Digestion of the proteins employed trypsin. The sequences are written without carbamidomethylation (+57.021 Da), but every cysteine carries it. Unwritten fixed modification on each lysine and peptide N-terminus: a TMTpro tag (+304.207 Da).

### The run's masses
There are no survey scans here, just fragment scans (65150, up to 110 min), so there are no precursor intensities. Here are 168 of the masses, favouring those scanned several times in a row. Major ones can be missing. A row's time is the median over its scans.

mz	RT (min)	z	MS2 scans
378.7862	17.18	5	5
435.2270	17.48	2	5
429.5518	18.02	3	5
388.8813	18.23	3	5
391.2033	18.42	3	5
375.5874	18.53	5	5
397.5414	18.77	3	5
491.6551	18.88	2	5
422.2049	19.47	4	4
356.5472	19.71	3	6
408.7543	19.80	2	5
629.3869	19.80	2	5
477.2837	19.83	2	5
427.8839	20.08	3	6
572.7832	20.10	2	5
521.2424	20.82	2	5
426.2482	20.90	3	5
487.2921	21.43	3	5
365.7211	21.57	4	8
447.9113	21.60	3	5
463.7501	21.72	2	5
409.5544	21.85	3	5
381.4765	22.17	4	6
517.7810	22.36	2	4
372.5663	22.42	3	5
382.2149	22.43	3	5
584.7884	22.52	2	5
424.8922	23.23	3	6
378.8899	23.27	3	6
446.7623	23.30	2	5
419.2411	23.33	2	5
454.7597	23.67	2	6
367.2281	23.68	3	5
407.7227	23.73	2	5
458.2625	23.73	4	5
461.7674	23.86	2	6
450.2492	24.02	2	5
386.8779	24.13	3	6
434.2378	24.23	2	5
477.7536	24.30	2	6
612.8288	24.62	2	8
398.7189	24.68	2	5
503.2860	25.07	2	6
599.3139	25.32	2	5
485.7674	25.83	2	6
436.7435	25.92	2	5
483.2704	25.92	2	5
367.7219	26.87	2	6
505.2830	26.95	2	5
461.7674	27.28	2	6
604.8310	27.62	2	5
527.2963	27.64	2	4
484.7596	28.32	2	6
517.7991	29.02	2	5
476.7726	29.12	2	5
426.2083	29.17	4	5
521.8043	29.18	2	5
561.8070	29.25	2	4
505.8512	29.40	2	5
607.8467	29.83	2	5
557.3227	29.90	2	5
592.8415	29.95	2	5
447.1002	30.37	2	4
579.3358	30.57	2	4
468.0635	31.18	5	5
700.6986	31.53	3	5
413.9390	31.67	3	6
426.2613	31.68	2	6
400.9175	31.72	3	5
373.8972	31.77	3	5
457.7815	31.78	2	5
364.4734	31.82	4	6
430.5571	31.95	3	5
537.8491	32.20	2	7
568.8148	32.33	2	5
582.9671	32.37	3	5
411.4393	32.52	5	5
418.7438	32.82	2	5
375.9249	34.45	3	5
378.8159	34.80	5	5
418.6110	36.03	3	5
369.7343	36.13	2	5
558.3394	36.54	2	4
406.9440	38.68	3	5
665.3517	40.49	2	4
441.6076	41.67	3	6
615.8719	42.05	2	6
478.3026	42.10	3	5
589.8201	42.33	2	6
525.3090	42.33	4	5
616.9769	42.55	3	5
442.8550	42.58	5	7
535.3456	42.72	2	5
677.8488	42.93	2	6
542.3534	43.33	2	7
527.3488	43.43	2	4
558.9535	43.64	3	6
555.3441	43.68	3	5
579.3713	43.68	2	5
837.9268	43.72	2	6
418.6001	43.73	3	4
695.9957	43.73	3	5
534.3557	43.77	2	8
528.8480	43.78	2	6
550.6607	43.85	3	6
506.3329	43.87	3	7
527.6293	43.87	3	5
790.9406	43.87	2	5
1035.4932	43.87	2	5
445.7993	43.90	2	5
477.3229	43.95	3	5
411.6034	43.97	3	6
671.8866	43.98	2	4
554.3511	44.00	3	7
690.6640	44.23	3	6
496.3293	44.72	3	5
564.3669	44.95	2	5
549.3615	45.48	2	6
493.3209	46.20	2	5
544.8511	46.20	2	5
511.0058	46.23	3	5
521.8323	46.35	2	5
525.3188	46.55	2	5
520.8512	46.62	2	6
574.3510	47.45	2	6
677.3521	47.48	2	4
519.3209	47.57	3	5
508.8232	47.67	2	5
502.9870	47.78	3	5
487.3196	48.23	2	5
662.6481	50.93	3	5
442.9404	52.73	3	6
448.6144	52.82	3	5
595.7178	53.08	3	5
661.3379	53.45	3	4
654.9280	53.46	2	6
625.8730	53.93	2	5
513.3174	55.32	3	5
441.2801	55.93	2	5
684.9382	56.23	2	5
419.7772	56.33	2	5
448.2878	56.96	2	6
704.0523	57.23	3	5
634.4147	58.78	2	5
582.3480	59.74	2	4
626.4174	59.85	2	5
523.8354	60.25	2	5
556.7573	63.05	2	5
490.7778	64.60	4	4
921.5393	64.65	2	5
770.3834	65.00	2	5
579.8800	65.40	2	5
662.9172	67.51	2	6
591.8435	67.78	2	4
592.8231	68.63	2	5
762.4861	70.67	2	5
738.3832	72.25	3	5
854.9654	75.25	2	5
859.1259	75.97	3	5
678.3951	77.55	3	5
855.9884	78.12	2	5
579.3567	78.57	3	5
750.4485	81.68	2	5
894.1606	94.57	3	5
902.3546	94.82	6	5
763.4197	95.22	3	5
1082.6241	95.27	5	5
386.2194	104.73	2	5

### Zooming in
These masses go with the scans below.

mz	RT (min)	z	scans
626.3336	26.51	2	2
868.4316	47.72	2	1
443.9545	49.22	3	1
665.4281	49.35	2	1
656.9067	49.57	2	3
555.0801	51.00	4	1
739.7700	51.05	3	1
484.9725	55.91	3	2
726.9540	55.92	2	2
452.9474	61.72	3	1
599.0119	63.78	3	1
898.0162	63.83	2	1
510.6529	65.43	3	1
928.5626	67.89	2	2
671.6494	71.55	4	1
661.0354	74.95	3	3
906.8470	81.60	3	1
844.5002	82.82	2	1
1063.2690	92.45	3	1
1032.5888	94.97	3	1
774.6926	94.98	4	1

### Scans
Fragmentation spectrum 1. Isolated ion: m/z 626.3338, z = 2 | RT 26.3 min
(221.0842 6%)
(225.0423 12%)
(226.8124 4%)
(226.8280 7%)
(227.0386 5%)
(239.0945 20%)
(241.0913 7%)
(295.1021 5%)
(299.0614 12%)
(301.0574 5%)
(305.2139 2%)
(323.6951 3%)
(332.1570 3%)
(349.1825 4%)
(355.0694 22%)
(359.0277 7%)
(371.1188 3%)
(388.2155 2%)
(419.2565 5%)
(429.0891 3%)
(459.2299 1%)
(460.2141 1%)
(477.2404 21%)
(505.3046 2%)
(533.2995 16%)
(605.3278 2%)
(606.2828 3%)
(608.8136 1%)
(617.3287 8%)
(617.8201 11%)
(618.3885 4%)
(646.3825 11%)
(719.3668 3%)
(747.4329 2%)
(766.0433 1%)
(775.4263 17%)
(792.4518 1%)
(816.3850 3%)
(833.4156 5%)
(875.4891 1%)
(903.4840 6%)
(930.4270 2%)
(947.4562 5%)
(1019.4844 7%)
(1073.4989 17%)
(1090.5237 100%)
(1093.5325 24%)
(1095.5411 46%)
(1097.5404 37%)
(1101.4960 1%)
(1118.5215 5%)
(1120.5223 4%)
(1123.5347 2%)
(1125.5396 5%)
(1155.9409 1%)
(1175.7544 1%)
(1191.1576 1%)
Fragment matches:
349.1825 y3
477.2404 y4
606.2828 y5
719.3668 y6
833.4156 y7
419.2565 b1
533.2995 b2
646.3825 b3
775.4263 b4
903.4840 b5
332.1570 y3-NH3
459.2299 y4-H2O
460.2141 y4-NH3
816.3850 y7-NH3
505.3046 a2
618.3885 a3
747.4329 a4
875.4891 a5
617.3287 p-H2O^2
617.8201 p-NH3^2
305.2139 tag ion
Plausible peptides:
1. NNIEQSSR (99%)

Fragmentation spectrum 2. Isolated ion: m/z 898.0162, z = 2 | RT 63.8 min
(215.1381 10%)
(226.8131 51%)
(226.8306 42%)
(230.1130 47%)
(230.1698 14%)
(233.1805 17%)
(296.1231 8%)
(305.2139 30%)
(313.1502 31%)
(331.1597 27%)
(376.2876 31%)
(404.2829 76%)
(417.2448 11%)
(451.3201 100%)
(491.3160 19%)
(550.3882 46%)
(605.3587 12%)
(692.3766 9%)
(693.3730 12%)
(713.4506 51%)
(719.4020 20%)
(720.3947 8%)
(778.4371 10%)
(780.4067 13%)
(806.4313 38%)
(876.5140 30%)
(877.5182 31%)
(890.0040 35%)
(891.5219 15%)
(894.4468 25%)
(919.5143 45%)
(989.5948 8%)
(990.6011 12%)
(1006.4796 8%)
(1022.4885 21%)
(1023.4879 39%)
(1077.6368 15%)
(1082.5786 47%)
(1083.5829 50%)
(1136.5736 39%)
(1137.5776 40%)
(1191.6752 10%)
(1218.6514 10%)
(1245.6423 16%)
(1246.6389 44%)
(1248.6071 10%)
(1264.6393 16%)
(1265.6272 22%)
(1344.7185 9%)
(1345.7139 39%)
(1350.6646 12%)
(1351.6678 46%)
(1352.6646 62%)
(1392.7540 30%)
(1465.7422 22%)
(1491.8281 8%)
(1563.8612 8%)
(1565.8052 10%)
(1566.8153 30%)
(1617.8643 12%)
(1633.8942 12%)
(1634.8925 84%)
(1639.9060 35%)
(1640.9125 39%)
Fragment matches:
451.3201 y1
550.3882 y2
713.4506 y3
876.5140 y4
989.5948 y5
404.2829 b1
491.3160 b2
605.3587 b3
719.4020 b4
806.4313 b5
919.5143 b6
1082.5786 b7
1245.6423 b8
1344.7185 b9
376.2876 a1
778.4371 a5
891.5219 a6
305.2139 tag ion
877.5182 y4+i
1083.5829 b7+i
Plausible peptides:
1. VSNNSLYYVK (99%)

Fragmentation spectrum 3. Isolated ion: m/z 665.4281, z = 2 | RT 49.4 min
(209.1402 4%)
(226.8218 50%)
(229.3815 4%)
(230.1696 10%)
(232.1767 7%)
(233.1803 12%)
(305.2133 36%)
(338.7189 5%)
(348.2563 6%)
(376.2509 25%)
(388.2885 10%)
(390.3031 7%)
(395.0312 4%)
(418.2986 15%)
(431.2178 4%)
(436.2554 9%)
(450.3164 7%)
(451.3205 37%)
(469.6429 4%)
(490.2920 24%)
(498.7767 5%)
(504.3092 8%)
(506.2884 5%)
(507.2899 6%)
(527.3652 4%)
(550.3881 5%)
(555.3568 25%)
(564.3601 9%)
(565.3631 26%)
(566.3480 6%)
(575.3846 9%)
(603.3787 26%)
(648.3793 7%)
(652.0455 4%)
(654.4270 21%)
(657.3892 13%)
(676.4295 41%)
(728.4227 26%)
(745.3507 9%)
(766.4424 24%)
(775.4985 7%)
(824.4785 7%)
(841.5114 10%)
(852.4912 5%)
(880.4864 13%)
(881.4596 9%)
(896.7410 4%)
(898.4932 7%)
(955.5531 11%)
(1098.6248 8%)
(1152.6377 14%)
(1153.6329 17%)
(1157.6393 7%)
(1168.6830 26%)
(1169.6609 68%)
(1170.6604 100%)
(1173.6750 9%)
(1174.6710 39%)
Fragment matches:
451.3205 y1
676.4295 y4
338.7189 y4^2
775.4985 y5
418.2986 b1
555.3568 b2
654.4270 b3
390.3031 a1
527.3652 a2
305.2133 tag ion
Plausible peptides:
1. IHVPAGK (70%)
2. another sequence or form (30%)

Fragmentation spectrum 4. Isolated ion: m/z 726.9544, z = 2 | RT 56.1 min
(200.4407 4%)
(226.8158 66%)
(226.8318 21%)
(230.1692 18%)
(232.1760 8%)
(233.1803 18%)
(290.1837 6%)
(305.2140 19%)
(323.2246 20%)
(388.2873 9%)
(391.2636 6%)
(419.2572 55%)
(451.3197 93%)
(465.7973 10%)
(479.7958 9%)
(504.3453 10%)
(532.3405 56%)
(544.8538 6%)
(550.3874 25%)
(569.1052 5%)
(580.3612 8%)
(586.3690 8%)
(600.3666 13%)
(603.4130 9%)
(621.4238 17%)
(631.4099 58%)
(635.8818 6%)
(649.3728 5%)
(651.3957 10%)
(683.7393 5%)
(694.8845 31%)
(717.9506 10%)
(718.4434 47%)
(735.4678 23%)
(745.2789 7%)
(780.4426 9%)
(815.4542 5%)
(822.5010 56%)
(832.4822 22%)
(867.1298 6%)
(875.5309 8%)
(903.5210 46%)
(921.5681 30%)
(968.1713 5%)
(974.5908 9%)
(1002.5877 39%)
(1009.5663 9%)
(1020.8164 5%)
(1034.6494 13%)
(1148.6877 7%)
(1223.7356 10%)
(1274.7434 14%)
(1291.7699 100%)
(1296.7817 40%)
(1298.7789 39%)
Fragment matches:
451.3197 y1
550.3874 y2
621.4238 y3
735.4678 y4
822.5010 y5
921.5681 y6
1034.6494 y7
419.2572 b1
532.3405 b2
631.4099 b3
718.4434 b4
832.4822 b5
903.5210 b6
1002.5877 b7
815.4542 b5-NH3
391.2636 a1
504.3453 a2
603.4130 a3
875.5309 a6
974.5908 a7
717.9506 p-H2O^2
305.2140 tag ion
Plausible peptides:
1. NLVSNAVK (99%)

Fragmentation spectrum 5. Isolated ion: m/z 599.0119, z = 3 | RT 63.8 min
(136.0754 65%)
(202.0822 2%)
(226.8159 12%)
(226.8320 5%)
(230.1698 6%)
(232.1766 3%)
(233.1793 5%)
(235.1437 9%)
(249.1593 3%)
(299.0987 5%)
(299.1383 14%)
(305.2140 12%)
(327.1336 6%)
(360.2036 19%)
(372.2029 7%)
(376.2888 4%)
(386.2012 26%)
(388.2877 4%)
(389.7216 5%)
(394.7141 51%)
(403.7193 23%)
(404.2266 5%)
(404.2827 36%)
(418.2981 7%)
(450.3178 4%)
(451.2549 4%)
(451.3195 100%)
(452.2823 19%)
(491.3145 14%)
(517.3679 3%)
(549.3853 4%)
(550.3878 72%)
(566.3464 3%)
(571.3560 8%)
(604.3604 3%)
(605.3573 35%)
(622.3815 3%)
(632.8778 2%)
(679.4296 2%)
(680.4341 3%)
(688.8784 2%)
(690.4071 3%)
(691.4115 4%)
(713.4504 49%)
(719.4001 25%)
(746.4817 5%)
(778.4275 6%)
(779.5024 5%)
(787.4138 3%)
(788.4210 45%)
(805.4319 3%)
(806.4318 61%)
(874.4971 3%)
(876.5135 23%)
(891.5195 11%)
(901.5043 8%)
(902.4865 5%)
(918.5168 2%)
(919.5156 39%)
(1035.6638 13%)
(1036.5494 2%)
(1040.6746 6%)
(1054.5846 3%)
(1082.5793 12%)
The same neutral mass as scan 2, in a different charge state and at about the same time. Shared peaks include scan 2's b4, b5, b6, b7, y1, y2, y3 and y4.
Fragment matches:
451.3195 y1
550.3878 y2
713.4504 y3
876.5135 y4
404.2827 b1
491.3145 b2
605.3573 b3
719.4001 b4
806.4318 b5
919.5156 b6
1082.5793 b7
788.4210 b5-H2O
901.5043 b6-H2O
902.4865 b6-NH3
376.2888 a1
891.5195 a6
1054.5846 a7
202.0822 SN internal
299.1383 YY-CO internal
327.1336 YY internal
136.0754 immonium Y
305.2140 tag ion
Plausible peptides:
1. VSNNSLYYVK (99%)

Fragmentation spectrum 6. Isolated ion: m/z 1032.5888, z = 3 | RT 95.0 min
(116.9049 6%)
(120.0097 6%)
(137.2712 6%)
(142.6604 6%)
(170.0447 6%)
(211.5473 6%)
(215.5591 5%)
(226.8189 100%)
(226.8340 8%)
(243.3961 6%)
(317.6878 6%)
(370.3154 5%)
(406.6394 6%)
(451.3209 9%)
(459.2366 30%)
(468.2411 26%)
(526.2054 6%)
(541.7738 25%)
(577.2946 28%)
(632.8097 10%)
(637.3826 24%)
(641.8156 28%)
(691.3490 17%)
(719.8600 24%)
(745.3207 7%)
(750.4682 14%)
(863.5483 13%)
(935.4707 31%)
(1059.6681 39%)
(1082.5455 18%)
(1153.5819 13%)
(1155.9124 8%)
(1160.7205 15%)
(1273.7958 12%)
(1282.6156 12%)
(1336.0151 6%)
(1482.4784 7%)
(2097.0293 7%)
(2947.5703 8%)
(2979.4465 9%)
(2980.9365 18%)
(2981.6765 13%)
Fragment matches:
451.3209 y1
637.3826 y3
750.4682 y4
863.5483 y5
1059.6681 y7
1160.7205 y8
1273.7958 y9
935.4707 b7
1082.5455 b8
1153.5819 b9
1282.6156 b10
Plausible peptides:
1. DGTQGTAFAEVGIVTAITPVLLGEK (90%)

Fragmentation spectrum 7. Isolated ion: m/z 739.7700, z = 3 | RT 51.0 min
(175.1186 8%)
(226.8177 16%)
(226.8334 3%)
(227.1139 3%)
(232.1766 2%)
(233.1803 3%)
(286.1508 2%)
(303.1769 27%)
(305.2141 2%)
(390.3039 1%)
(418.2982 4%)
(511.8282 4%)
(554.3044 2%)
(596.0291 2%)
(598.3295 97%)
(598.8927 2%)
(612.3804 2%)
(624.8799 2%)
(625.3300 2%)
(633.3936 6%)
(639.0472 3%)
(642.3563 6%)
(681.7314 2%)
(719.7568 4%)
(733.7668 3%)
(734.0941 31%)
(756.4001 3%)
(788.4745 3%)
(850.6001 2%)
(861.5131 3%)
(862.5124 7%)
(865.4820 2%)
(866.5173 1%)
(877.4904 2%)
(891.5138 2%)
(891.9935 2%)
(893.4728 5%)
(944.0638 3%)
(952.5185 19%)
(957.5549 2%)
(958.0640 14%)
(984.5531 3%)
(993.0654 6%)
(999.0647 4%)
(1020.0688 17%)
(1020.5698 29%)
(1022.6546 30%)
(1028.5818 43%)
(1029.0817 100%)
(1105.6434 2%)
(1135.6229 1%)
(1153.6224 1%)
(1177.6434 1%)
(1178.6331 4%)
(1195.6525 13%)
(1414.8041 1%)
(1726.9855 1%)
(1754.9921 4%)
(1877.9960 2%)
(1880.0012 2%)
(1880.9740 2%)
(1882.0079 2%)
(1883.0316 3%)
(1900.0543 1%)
Fragment matches:
175.1186 y1
303.1769 y2
642.3563 y5
756.4001 y6
952.5185 y8
1195.6525 y10
598.3295 y10^2
418.2982 b1
850.6001 b2
1022.6546 b4
511.8282 b4^2
633.3936 b6^2
788.4745 b9^2
958.0640 b12^2
286.1508 y2-NH3
625.3300 y5-NH3
1177.6434 y10-H2O
1178.6331 y10-NH3
891.9935 y13-NH3^2
624.8799 b6-NH3^2
390.3039 a1
733.7668 p-H2O^3
734.0941 p-NH3^3
305.2141 tag ion
Plausible peptides:
1. LKGDSRPVNPLEQR (99%)

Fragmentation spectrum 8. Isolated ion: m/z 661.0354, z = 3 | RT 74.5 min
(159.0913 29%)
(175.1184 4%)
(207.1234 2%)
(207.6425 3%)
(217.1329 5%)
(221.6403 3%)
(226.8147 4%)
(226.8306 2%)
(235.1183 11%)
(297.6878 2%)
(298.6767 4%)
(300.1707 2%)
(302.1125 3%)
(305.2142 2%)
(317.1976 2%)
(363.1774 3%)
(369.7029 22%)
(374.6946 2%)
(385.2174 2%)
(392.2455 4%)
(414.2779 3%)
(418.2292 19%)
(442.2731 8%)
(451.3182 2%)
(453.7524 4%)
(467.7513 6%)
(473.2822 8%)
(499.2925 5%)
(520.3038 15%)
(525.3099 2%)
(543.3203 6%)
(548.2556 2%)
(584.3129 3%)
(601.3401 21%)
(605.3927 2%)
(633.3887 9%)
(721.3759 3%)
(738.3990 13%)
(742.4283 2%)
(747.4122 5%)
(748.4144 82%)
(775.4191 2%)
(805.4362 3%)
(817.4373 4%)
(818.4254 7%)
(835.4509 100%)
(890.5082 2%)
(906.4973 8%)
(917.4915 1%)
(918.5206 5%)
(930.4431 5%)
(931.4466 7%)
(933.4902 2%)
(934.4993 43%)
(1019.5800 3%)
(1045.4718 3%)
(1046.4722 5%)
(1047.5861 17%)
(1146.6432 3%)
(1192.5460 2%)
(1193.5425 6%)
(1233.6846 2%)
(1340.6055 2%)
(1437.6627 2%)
Fragment matches:
175.1184 y1
473.2822 y4
601.3401 y5
738.3990 y6
369.7029 y6^2
835.4509 y7
418.2292 y7^2
1233.6846 y10
392.2455 b1
520.3038 b2
633.3887 b3
748.4144 b4
934.4993 b5
1047.5861 b6
1146.6432 b7
385.2174 y3-NH3
584.3129 y5-NH3
721.3759 y6-NH3
818.4254 y7-NH3
917.4915 y8-NH3
605.3927 a3
906.4973 a5
1019.5800 a6
207.1234 PH-CO internal
235.1183 PH internal
300.1707 WL internal
302.1125 DW internal
363.1774 PHQ internal
548.2556 PHQAN internal
159.0913 immonium W
305.2142 tag ion
Plausible peptides:
1. SQLDWLVPHQANLR (99%)

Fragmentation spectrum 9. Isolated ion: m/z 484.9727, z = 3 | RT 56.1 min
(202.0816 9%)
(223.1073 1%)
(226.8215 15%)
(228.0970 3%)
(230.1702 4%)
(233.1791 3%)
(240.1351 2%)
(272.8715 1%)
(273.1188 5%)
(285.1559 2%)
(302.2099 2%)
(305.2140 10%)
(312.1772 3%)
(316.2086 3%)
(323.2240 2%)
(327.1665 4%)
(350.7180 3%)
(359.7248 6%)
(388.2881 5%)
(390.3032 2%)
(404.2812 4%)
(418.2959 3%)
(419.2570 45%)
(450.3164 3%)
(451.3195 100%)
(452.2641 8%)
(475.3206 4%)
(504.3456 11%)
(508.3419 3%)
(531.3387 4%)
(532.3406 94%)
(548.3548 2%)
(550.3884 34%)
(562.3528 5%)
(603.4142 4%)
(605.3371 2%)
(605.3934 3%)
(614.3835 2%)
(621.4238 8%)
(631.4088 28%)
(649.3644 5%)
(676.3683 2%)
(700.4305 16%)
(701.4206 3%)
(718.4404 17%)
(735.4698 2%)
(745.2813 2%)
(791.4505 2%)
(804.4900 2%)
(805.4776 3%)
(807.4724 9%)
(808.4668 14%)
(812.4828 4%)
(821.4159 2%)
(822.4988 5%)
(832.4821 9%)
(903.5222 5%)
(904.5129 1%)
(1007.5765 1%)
Same neutral mass as scan 4, at another charge and at about the same time. Recurring here: scan 4's b4, b5, b6, y1, y2, y3, y4 and y5.
Fragment matches:
451.3195 y1
550.3884 y2
621.4238 y3
735.4698 y4
822.4988 y5
419.2570 b1
532.3406 b2
631.4088 b3
718.4404 b4
832.4821 b5
903.5222 b6
359.7248 y4-NH3^2
804.4900 y5-H2O
805.4776 y5-NH3
614.3835 b3-NH3
700.4305 b4-H2O
701.4206 b4-NH3
504.3456 a2
603.4142 a3
202.0816 SN internal
273.1188 SNA internal
285.1559 NAV internal
305.2140 tag ion
Plausible peptides:
1. NLVSNAVK (99%)

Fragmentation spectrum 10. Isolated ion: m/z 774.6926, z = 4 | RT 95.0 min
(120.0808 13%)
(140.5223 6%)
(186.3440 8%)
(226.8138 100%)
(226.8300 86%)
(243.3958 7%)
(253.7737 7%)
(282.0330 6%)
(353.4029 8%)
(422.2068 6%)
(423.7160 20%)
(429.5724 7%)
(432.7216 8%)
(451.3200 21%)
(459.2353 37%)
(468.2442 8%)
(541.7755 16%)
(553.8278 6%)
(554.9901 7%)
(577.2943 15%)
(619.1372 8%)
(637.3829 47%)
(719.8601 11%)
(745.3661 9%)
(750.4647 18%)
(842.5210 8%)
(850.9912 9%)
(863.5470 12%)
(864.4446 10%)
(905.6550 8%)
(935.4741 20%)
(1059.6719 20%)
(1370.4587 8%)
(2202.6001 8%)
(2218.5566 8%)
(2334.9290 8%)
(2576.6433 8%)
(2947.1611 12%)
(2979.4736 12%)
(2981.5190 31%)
Same neutral mass as scan 6, at another charge and at about the same time. Recurring here: that scan's b7, y1, y3, y4, y5 and y7.
Fragment matches:
451.3200 y1
637.3829 y3
750.4647 y4
863.5470 y5
1059.6719 y7
864.4446 b6
935.4741 b7
120.0808 immonium F
Plausible peptides:
1. DGTQGTAFAEVGIVTAITPVLLGEK (90%)

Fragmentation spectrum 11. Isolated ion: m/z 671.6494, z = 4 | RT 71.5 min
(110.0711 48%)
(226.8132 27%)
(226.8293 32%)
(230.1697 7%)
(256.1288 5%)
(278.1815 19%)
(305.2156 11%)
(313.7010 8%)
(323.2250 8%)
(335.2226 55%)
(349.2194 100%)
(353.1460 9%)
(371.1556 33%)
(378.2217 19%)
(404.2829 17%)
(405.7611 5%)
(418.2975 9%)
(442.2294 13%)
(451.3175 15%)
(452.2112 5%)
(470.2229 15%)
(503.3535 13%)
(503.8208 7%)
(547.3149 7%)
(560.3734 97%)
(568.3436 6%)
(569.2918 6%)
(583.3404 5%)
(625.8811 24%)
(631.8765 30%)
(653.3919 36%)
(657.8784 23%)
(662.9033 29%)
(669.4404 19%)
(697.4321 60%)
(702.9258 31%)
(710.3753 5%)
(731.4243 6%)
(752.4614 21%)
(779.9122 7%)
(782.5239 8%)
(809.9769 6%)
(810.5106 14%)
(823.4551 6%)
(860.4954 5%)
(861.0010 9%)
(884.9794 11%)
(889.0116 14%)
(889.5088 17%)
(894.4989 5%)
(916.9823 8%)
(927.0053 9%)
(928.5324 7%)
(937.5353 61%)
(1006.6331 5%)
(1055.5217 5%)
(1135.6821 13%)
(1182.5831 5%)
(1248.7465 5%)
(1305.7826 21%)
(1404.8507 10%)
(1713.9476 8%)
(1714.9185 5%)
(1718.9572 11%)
Fragment matches:
1006.6331 y6
503.8208 y6^2
1135.6821 y7
568.3436 y7^2
1305.7826 y9
653.3919 y9^2
1404.8507 y10
702.9258 y10^2
752.4614 y11^2
809.9769 y12^2
860.4954 y13^2
889.0116 y14^2
937.5353 y15^2
404.2829 b1
503.3535 b2
560.3734 b3
697.4321 b4
349.2194 b4^2
810.5106 b5
405.7611 b5^2
928.5324 y15-H2O^2
669.4404 a4
782.5239 a5
256.1288 PGT internal
371.1556 PGTD internal
470.2229 PGTDV internal
569.2918 PGTDVV internal
110.0711 immonium H
305.2156 tag ion
861.0010 y13^2+i
889.5088 y14^2+i
Plausible peptides:
1. VVGHIPGTDVVGIETANLKR (99%)

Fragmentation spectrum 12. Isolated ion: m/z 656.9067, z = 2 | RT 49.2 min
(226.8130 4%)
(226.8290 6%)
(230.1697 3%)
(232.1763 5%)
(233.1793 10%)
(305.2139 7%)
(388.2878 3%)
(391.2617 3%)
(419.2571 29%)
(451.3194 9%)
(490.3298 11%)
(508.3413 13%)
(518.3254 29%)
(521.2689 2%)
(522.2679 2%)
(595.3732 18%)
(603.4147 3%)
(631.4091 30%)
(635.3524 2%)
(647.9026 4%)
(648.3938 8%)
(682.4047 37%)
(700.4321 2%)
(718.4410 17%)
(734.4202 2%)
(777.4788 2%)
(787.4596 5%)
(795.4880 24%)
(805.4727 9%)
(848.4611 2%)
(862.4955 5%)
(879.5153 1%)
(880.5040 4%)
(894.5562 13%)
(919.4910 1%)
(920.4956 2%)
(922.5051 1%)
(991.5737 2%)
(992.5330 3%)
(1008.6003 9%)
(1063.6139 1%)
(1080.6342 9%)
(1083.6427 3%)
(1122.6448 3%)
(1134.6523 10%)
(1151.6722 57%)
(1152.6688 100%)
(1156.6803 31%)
Fragment matches:
451.3194 y1
508.3413 y2
595.3732 y3
682.4047 y4
795.4880 y5
894.5562 y6
419.2571 b1
518.3254 b2
631.4091 b3
718.4410 b4
805.4727 b5
862.4955 b6
777.4788 y5-H2O
700.4321 b4-H2O
787.4596 b5-H2O
391.2617 a1
490.3298 a2
603.4147 a3
647.9026 p-H2O^2
648.3938 p-NH3^2
305.2139 tag ion
Plausible peptides:
1. NVLSSGK (99%)

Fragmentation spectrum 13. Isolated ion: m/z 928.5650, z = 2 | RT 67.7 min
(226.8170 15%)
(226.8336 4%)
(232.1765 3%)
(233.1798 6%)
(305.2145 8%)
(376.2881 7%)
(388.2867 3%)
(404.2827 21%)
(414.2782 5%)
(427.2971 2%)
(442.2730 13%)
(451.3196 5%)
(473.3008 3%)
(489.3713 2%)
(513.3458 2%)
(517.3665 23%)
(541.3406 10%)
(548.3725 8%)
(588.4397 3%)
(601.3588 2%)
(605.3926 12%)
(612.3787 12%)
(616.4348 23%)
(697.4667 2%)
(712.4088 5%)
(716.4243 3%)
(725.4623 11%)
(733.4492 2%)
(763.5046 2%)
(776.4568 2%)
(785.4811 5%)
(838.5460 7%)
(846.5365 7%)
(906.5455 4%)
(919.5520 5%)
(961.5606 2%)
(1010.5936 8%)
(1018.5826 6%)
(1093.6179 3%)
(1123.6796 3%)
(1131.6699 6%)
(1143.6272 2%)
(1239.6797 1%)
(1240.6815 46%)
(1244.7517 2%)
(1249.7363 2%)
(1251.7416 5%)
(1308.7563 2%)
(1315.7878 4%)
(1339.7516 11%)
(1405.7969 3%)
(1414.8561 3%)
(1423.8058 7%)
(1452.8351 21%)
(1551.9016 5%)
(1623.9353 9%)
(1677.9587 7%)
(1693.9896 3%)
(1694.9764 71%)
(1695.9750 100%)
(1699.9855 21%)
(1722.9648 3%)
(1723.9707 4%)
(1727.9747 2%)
Fragment matches:
451.3196 y1
548.3725 y2
605.3926 y3
733.4492 y4
846.5365 y5
961.5606 y6
1018.5826 y7
1131.6699 y8
1244.7517 y9
1315.7878 y10
1414.8561 y11
442.2730 b1
541.3406 b2
612.3787 b3
725.4623 b4
838.5460 b5
1010.5936 b7
1123.6796 b8
1251.7416 b9
1308.7563 b10
716.4243 y4-NH3
414.2782 a1
513.3458 a2
697.4667 a4
919.5520 p-H2O^2
305.2145 tag ion
Plausible peptides:
1. HVAILGDLQGPK (99%)

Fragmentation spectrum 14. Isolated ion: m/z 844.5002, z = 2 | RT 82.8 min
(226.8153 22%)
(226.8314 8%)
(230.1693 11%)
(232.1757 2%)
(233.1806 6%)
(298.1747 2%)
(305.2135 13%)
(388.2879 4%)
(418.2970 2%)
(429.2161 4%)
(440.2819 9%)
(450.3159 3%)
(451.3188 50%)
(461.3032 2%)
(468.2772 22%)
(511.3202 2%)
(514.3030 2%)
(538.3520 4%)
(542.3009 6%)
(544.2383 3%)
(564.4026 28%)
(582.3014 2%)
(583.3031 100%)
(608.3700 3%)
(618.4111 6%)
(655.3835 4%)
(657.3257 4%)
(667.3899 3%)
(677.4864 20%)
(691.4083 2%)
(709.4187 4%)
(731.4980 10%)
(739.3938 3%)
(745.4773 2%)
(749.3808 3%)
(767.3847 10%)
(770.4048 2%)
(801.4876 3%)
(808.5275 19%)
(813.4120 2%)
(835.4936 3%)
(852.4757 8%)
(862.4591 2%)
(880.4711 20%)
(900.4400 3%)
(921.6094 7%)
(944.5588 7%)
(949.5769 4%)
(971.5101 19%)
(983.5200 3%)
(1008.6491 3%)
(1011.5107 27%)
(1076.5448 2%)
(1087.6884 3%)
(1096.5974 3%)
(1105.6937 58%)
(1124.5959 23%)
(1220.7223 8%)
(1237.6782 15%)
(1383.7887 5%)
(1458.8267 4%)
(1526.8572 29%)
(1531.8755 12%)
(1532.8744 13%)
Fragment matches:
451.3188 y1
564.4026 y2
677.4864 y3
808.5275 y4
921.6094 y5
1008.6491 y6
1105.6937 y7
1220.7223 y8
468.2772 b1
583.3031 b2
767.3847 b4
880.4711 b5
1011.5107 b6
1124.5959 b7
1237.6782 b8
1087.6884 y7-H2O
749.3808 b4-H2O
862.4591 b5-H2O
440.2819 a1
739.3938 a4
852.4757 a5
983.5200 a6
1096.5974 a7
835.4936 p-H2O^2
298.1747 PSL internal
429.2161 PSLM internal
542.3009 PSLML internal
655.3835 PSLMLI internal
305.2135 tag ion
Plausible peptides:
1. YDPSLMLIK (99%)

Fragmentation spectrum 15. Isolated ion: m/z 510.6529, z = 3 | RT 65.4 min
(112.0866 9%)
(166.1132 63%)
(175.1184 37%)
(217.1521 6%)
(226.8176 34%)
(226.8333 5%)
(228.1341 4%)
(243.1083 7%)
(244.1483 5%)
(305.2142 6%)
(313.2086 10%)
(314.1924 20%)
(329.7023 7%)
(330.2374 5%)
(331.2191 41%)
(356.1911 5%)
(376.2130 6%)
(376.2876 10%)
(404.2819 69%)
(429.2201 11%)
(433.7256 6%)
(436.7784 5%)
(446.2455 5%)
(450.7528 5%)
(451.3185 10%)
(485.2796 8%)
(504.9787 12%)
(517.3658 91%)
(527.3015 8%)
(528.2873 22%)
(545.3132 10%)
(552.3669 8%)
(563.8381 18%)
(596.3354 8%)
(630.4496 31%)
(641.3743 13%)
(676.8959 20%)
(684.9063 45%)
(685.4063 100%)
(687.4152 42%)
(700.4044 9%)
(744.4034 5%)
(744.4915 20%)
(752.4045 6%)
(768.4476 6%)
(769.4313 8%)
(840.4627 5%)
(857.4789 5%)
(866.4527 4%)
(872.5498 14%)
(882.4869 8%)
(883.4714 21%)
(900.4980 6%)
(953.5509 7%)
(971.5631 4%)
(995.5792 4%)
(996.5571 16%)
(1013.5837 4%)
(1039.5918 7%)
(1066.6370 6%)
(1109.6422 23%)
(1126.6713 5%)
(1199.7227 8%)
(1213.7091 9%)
Fragment matches:
175.1184 y1
331.2191 y2
166.1132 y2^2
446.2455 y3
545.3132 y4
329.7023 y5^2
900.4980 y7
450.7528 y7^2
1013.5837 y8
1126.6713 y9
563.8381 y9^2
404.2819 b1
517.3658 b2
630.4496 b3
744.4915 b4
872.5498 b5
1199.7227 b8
313.2086 y2-H2O
314.1924 y2-NH3
429.2201 y3-NH3
527.3015 y4-H2O
528.2873 y4-NH3
641.3743 y5-NH3
768.4476 y6-H2O
769.4313 y6-NH3
882.4869 y7-H2O
883.4714 y7-NH3
995.5792 y8-H2O
996.5571 y8-NH3
1109.6422 y9-NH3
376.2876 a1
504.9787 p-NH3^3
228.1341 IN internal
243.1083 NQ internal
356.1911 INQ internal
112.0866 immonium R-NH3
305.2142 tag ion
Plausible peptides:
1. VIINQIVDRR (99%)

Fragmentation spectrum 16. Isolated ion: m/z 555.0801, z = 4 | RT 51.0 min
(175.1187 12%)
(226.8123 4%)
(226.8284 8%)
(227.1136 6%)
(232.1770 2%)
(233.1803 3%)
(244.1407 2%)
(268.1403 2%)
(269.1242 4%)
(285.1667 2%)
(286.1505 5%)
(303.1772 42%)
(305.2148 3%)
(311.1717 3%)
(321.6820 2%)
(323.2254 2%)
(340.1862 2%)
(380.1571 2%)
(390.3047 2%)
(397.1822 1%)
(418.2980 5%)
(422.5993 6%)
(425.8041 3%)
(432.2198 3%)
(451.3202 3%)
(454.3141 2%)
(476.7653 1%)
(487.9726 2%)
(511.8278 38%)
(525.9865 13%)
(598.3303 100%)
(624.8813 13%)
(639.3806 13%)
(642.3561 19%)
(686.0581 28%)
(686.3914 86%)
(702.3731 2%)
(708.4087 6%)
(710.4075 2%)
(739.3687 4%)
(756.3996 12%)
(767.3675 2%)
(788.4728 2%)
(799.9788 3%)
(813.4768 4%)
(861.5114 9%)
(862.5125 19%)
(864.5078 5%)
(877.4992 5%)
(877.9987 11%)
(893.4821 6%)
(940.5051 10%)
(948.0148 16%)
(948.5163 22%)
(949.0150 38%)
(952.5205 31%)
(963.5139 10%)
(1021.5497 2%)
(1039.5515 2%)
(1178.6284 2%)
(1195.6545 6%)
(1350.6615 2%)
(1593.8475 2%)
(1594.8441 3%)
Same neutral mass as scan 7, at another charge and at about the same time. Recurring here: that scan's b9^2, y1, y2, y5, y6, y8, y10 and y10^2.
Fragment matches:
175.1187 y1
303.1772 y2
432.2198 y3
642.3561 y5
321.6820 y5^2
756.3996 y6
952.5205 y8
476.7653 y8^2
1195.6545 y10
598.3303 y10^2
418.2980 b1
425.8041 b2^2
454.3141 b3^2
511.8278 b4^2
422.5993 b6^3
487.9726 b8^3
788.4728 b9^2
525.9865 b9^3
285.1667 y2-H2O
286.1505 y2-NH3
739.3687 y6-NH3
1178.6284 y10-NH3
624.8813 b6-NH3^2
390.3047 a1
244.1407 SR internal
311.1717 PVN internal
340.1862 PLE internal
305.2148 tag ion
Plausible peptides:
1. LKGDSRPVNPLEQR (99%)

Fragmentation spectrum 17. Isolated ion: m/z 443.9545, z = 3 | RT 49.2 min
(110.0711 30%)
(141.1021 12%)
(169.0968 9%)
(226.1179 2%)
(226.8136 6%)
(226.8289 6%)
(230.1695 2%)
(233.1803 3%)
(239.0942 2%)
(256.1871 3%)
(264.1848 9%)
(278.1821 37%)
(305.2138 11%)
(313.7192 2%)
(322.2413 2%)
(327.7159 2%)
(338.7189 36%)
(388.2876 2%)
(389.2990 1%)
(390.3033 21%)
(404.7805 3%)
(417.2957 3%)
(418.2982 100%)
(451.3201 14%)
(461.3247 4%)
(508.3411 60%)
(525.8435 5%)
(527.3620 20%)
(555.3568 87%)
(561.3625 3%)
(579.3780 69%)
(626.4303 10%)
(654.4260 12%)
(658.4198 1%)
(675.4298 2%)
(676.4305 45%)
Fragment matches:
451.3201 y1
508.3411 y2
579.3780 y3
676.4305 y4
338.7189 y4^2
418.2982 b1
555.3568 b2
278.1821 b2^2
654.4260 b3
327.7159 b3^2
658.4198 y4-H2O
390.3033 a1
527.3620 a2
626.4303 a3
141.1021 PA-CO internal
169.0968 PA internal
226.1179 PAG internal
110.0711 immonium H
305.2138 tag ion
Plausible peptides:
1. IHVPAGK (99%)

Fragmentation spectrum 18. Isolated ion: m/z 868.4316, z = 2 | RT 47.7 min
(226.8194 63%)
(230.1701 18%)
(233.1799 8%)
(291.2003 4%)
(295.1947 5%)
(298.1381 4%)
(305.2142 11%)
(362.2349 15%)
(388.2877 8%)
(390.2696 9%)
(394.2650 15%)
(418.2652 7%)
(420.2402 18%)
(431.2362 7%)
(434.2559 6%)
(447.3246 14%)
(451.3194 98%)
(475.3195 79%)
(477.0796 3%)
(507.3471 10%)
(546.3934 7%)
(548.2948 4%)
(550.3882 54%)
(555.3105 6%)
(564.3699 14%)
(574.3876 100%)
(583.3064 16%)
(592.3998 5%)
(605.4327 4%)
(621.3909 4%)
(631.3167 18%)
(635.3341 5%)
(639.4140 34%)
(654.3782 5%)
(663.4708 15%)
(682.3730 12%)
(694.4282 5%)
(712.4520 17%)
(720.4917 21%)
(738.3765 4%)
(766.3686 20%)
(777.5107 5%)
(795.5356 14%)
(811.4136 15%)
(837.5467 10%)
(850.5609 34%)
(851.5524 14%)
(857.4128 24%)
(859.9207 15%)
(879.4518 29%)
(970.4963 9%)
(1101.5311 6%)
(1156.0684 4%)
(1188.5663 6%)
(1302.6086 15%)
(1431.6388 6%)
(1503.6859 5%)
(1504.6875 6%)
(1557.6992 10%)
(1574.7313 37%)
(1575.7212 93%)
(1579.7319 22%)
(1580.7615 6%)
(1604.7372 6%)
Fragment matches:
431.2362 y3
631.3167 y5
857.4128 y7
970.4963 y8
1101.5311 y9
1188.5663 y10
1302.6086 y11
434.2559 b1
548.2948 b2
635.3341 b3
766.3686 b4
879.4518 b5
738.3765 a4
859.9207 p-NH3^2
305.2142 tag ion
Plausible peptides:
1. ENSMLPEAEQQR (90%)

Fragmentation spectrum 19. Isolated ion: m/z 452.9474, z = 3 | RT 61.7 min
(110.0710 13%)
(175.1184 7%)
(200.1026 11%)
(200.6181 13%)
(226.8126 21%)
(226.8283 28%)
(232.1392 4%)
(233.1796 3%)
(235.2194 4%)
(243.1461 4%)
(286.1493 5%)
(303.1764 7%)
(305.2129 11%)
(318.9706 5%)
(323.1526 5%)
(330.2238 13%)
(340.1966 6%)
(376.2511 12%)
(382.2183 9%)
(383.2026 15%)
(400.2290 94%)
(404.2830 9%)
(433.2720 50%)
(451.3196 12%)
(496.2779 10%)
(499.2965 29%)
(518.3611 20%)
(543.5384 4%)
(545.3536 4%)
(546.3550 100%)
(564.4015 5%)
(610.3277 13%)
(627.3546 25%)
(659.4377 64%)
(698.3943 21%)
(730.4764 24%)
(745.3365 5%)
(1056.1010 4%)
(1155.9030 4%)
Fragment matches:
175.1184 y1
232.1392 y2
303.1764 y3
400.2290 y4
200.6181 y4^2
499.2965 y5
627.3546 y6
698.3943 y7
376.2511 b1
433.2720 b2
546.3550 b3
659.4377 b4
730.4764 b5
286.1493 y3-NH3
382.2183 y4-H2O
383.2026 y4-NH3
610.3277 y6-NH3
518.3611 a3
200.1026 AQ internal
305.2129 tag ion
Plausible peptides:
1. AGILAQVPAGR (99%)

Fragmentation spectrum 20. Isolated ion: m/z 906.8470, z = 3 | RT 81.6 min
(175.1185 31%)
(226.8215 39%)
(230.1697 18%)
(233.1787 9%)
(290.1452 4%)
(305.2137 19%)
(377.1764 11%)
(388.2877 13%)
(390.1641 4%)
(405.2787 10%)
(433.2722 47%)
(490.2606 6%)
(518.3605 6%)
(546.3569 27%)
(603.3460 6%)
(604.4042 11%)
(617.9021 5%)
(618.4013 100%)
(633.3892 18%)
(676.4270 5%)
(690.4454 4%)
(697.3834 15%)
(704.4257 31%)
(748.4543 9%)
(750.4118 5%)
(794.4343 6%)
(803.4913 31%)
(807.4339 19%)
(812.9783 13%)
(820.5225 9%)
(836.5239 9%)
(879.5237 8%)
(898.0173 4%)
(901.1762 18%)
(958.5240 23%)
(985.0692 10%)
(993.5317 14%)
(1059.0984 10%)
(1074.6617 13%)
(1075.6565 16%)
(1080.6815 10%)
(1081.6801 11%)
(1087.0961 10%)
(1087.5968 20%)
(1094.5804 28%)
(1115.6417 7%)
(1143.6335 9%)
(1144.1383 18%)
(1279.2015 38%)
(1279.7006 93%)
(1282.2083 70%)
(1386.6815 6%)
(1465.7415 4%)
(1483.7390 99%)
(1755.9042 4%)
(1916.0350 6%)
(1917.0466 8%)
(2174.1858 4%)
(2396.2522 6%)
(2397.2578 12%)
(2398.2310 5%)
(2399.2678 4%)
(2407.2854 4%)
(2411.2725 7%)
Fragment matches:
175.1185 y1
290.1452 y2
377.1764 y3
490.2606 y4
603.3460 y5
750.4118 y6
807.4339 y7
993.5317 y9
1094.5804 y10
1386.6815 y12
1483.7390 y13
1916.0350 y14
958.5240 y14^2
1087.0961 y17^2
1143.6335 y18^2
433.2722 b1
546.3569 b2
633.3892 b3
704.4257 b4
803.4913 b5
618.4013 b6^2
748.4543 b8^2
812.9783 b9^2
985.0692 b13^2
1465.7415 y13-H2O
898.0173 b11-H2O^2
405.2787 a1
518.3605 a2
676.4270 a4
901.1762 p-NH3^3
390.1641 PYE internal
690.4454 SAVK internal
305.2137 tag ion
1087.5968 y17^2+i
1144.1383 y18^2+i
1917.0466 y14+i
Plausible peptides:
1. QISAVKPYETSVGFLISDR (99%)

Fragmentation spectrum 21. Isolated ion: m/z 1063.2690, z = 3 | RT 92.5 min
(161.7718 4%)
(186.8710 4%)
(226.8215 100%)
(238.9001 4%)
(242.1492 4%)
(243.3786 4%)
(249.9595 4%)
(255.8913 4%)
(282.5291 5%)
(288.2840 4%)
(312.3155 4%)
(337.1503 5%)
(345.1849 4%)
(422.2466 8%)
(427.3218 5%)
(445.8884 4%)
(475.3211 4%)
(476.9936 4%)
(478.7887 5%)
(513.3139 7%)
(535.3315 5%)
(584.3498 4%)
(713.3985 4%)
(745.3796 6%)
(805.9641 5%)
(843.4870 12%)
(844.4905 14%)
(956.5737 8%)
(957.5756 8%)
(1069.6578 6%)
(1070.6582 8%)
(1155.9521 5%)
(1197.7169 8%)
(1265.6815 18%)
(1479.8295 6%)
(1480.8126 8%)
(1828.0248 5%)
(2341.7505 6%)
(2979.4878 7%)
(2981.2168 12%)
Fragment matches:
513.3139 y5
584.3498 y6
713.3985 y7
1265.6815 y12
1479.8295 y14
475.3211 b2
843.4870 b6
956.5737 b7
1069.6578 b8
1197.7169 b9
242.1492 AGI internal
957.5756 b7+i
1070.6582 b8+i
Plausible peptides:
1. GLGPVDLLQLQNGVTLPLQDVEAPAGIR (90%)

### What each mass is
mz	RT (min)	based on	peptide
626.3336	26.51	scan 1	NNIEQSSR
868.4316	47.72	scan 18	ENSMLPEAEQQR
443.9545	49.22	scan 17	IHVPAGK
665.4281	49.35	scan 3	IHVPAGK (uncertain)
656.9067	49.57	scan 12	NVLSSGK
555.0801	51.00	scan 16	LKGDSRPVNPLEQR
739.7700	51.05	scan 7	LKGDSRPVNPLEQR
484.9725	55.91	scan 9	NLVSNAVK
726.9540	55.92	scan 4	NLVSNAVK
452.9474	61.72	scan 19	AGILAQVPAGR
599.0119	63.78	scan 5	VSNNSLYYVK
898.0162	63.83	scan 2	VSNNSLYYVK
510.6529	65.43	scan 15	VIINQIVDRR
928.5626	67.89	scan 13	HVAILGDLQGPK
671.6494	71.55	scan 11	VVGHIPGTDVVGIETANLKR
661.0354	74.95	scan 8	SQLDWLVPHQANLR
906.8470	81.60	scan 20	QISAVKPYETSVGFLISDR
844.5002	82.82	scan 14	YDPSLMLIK
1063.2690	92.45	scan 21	GLGPVDLLQLQNGVTLPLQDVEAPAGIR
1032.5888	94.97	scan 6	DGTQGTAFAEVGIVTAITPVLLGEK
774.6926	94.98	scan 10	DGTQGTAFAEVGIVTAITPVLLGEK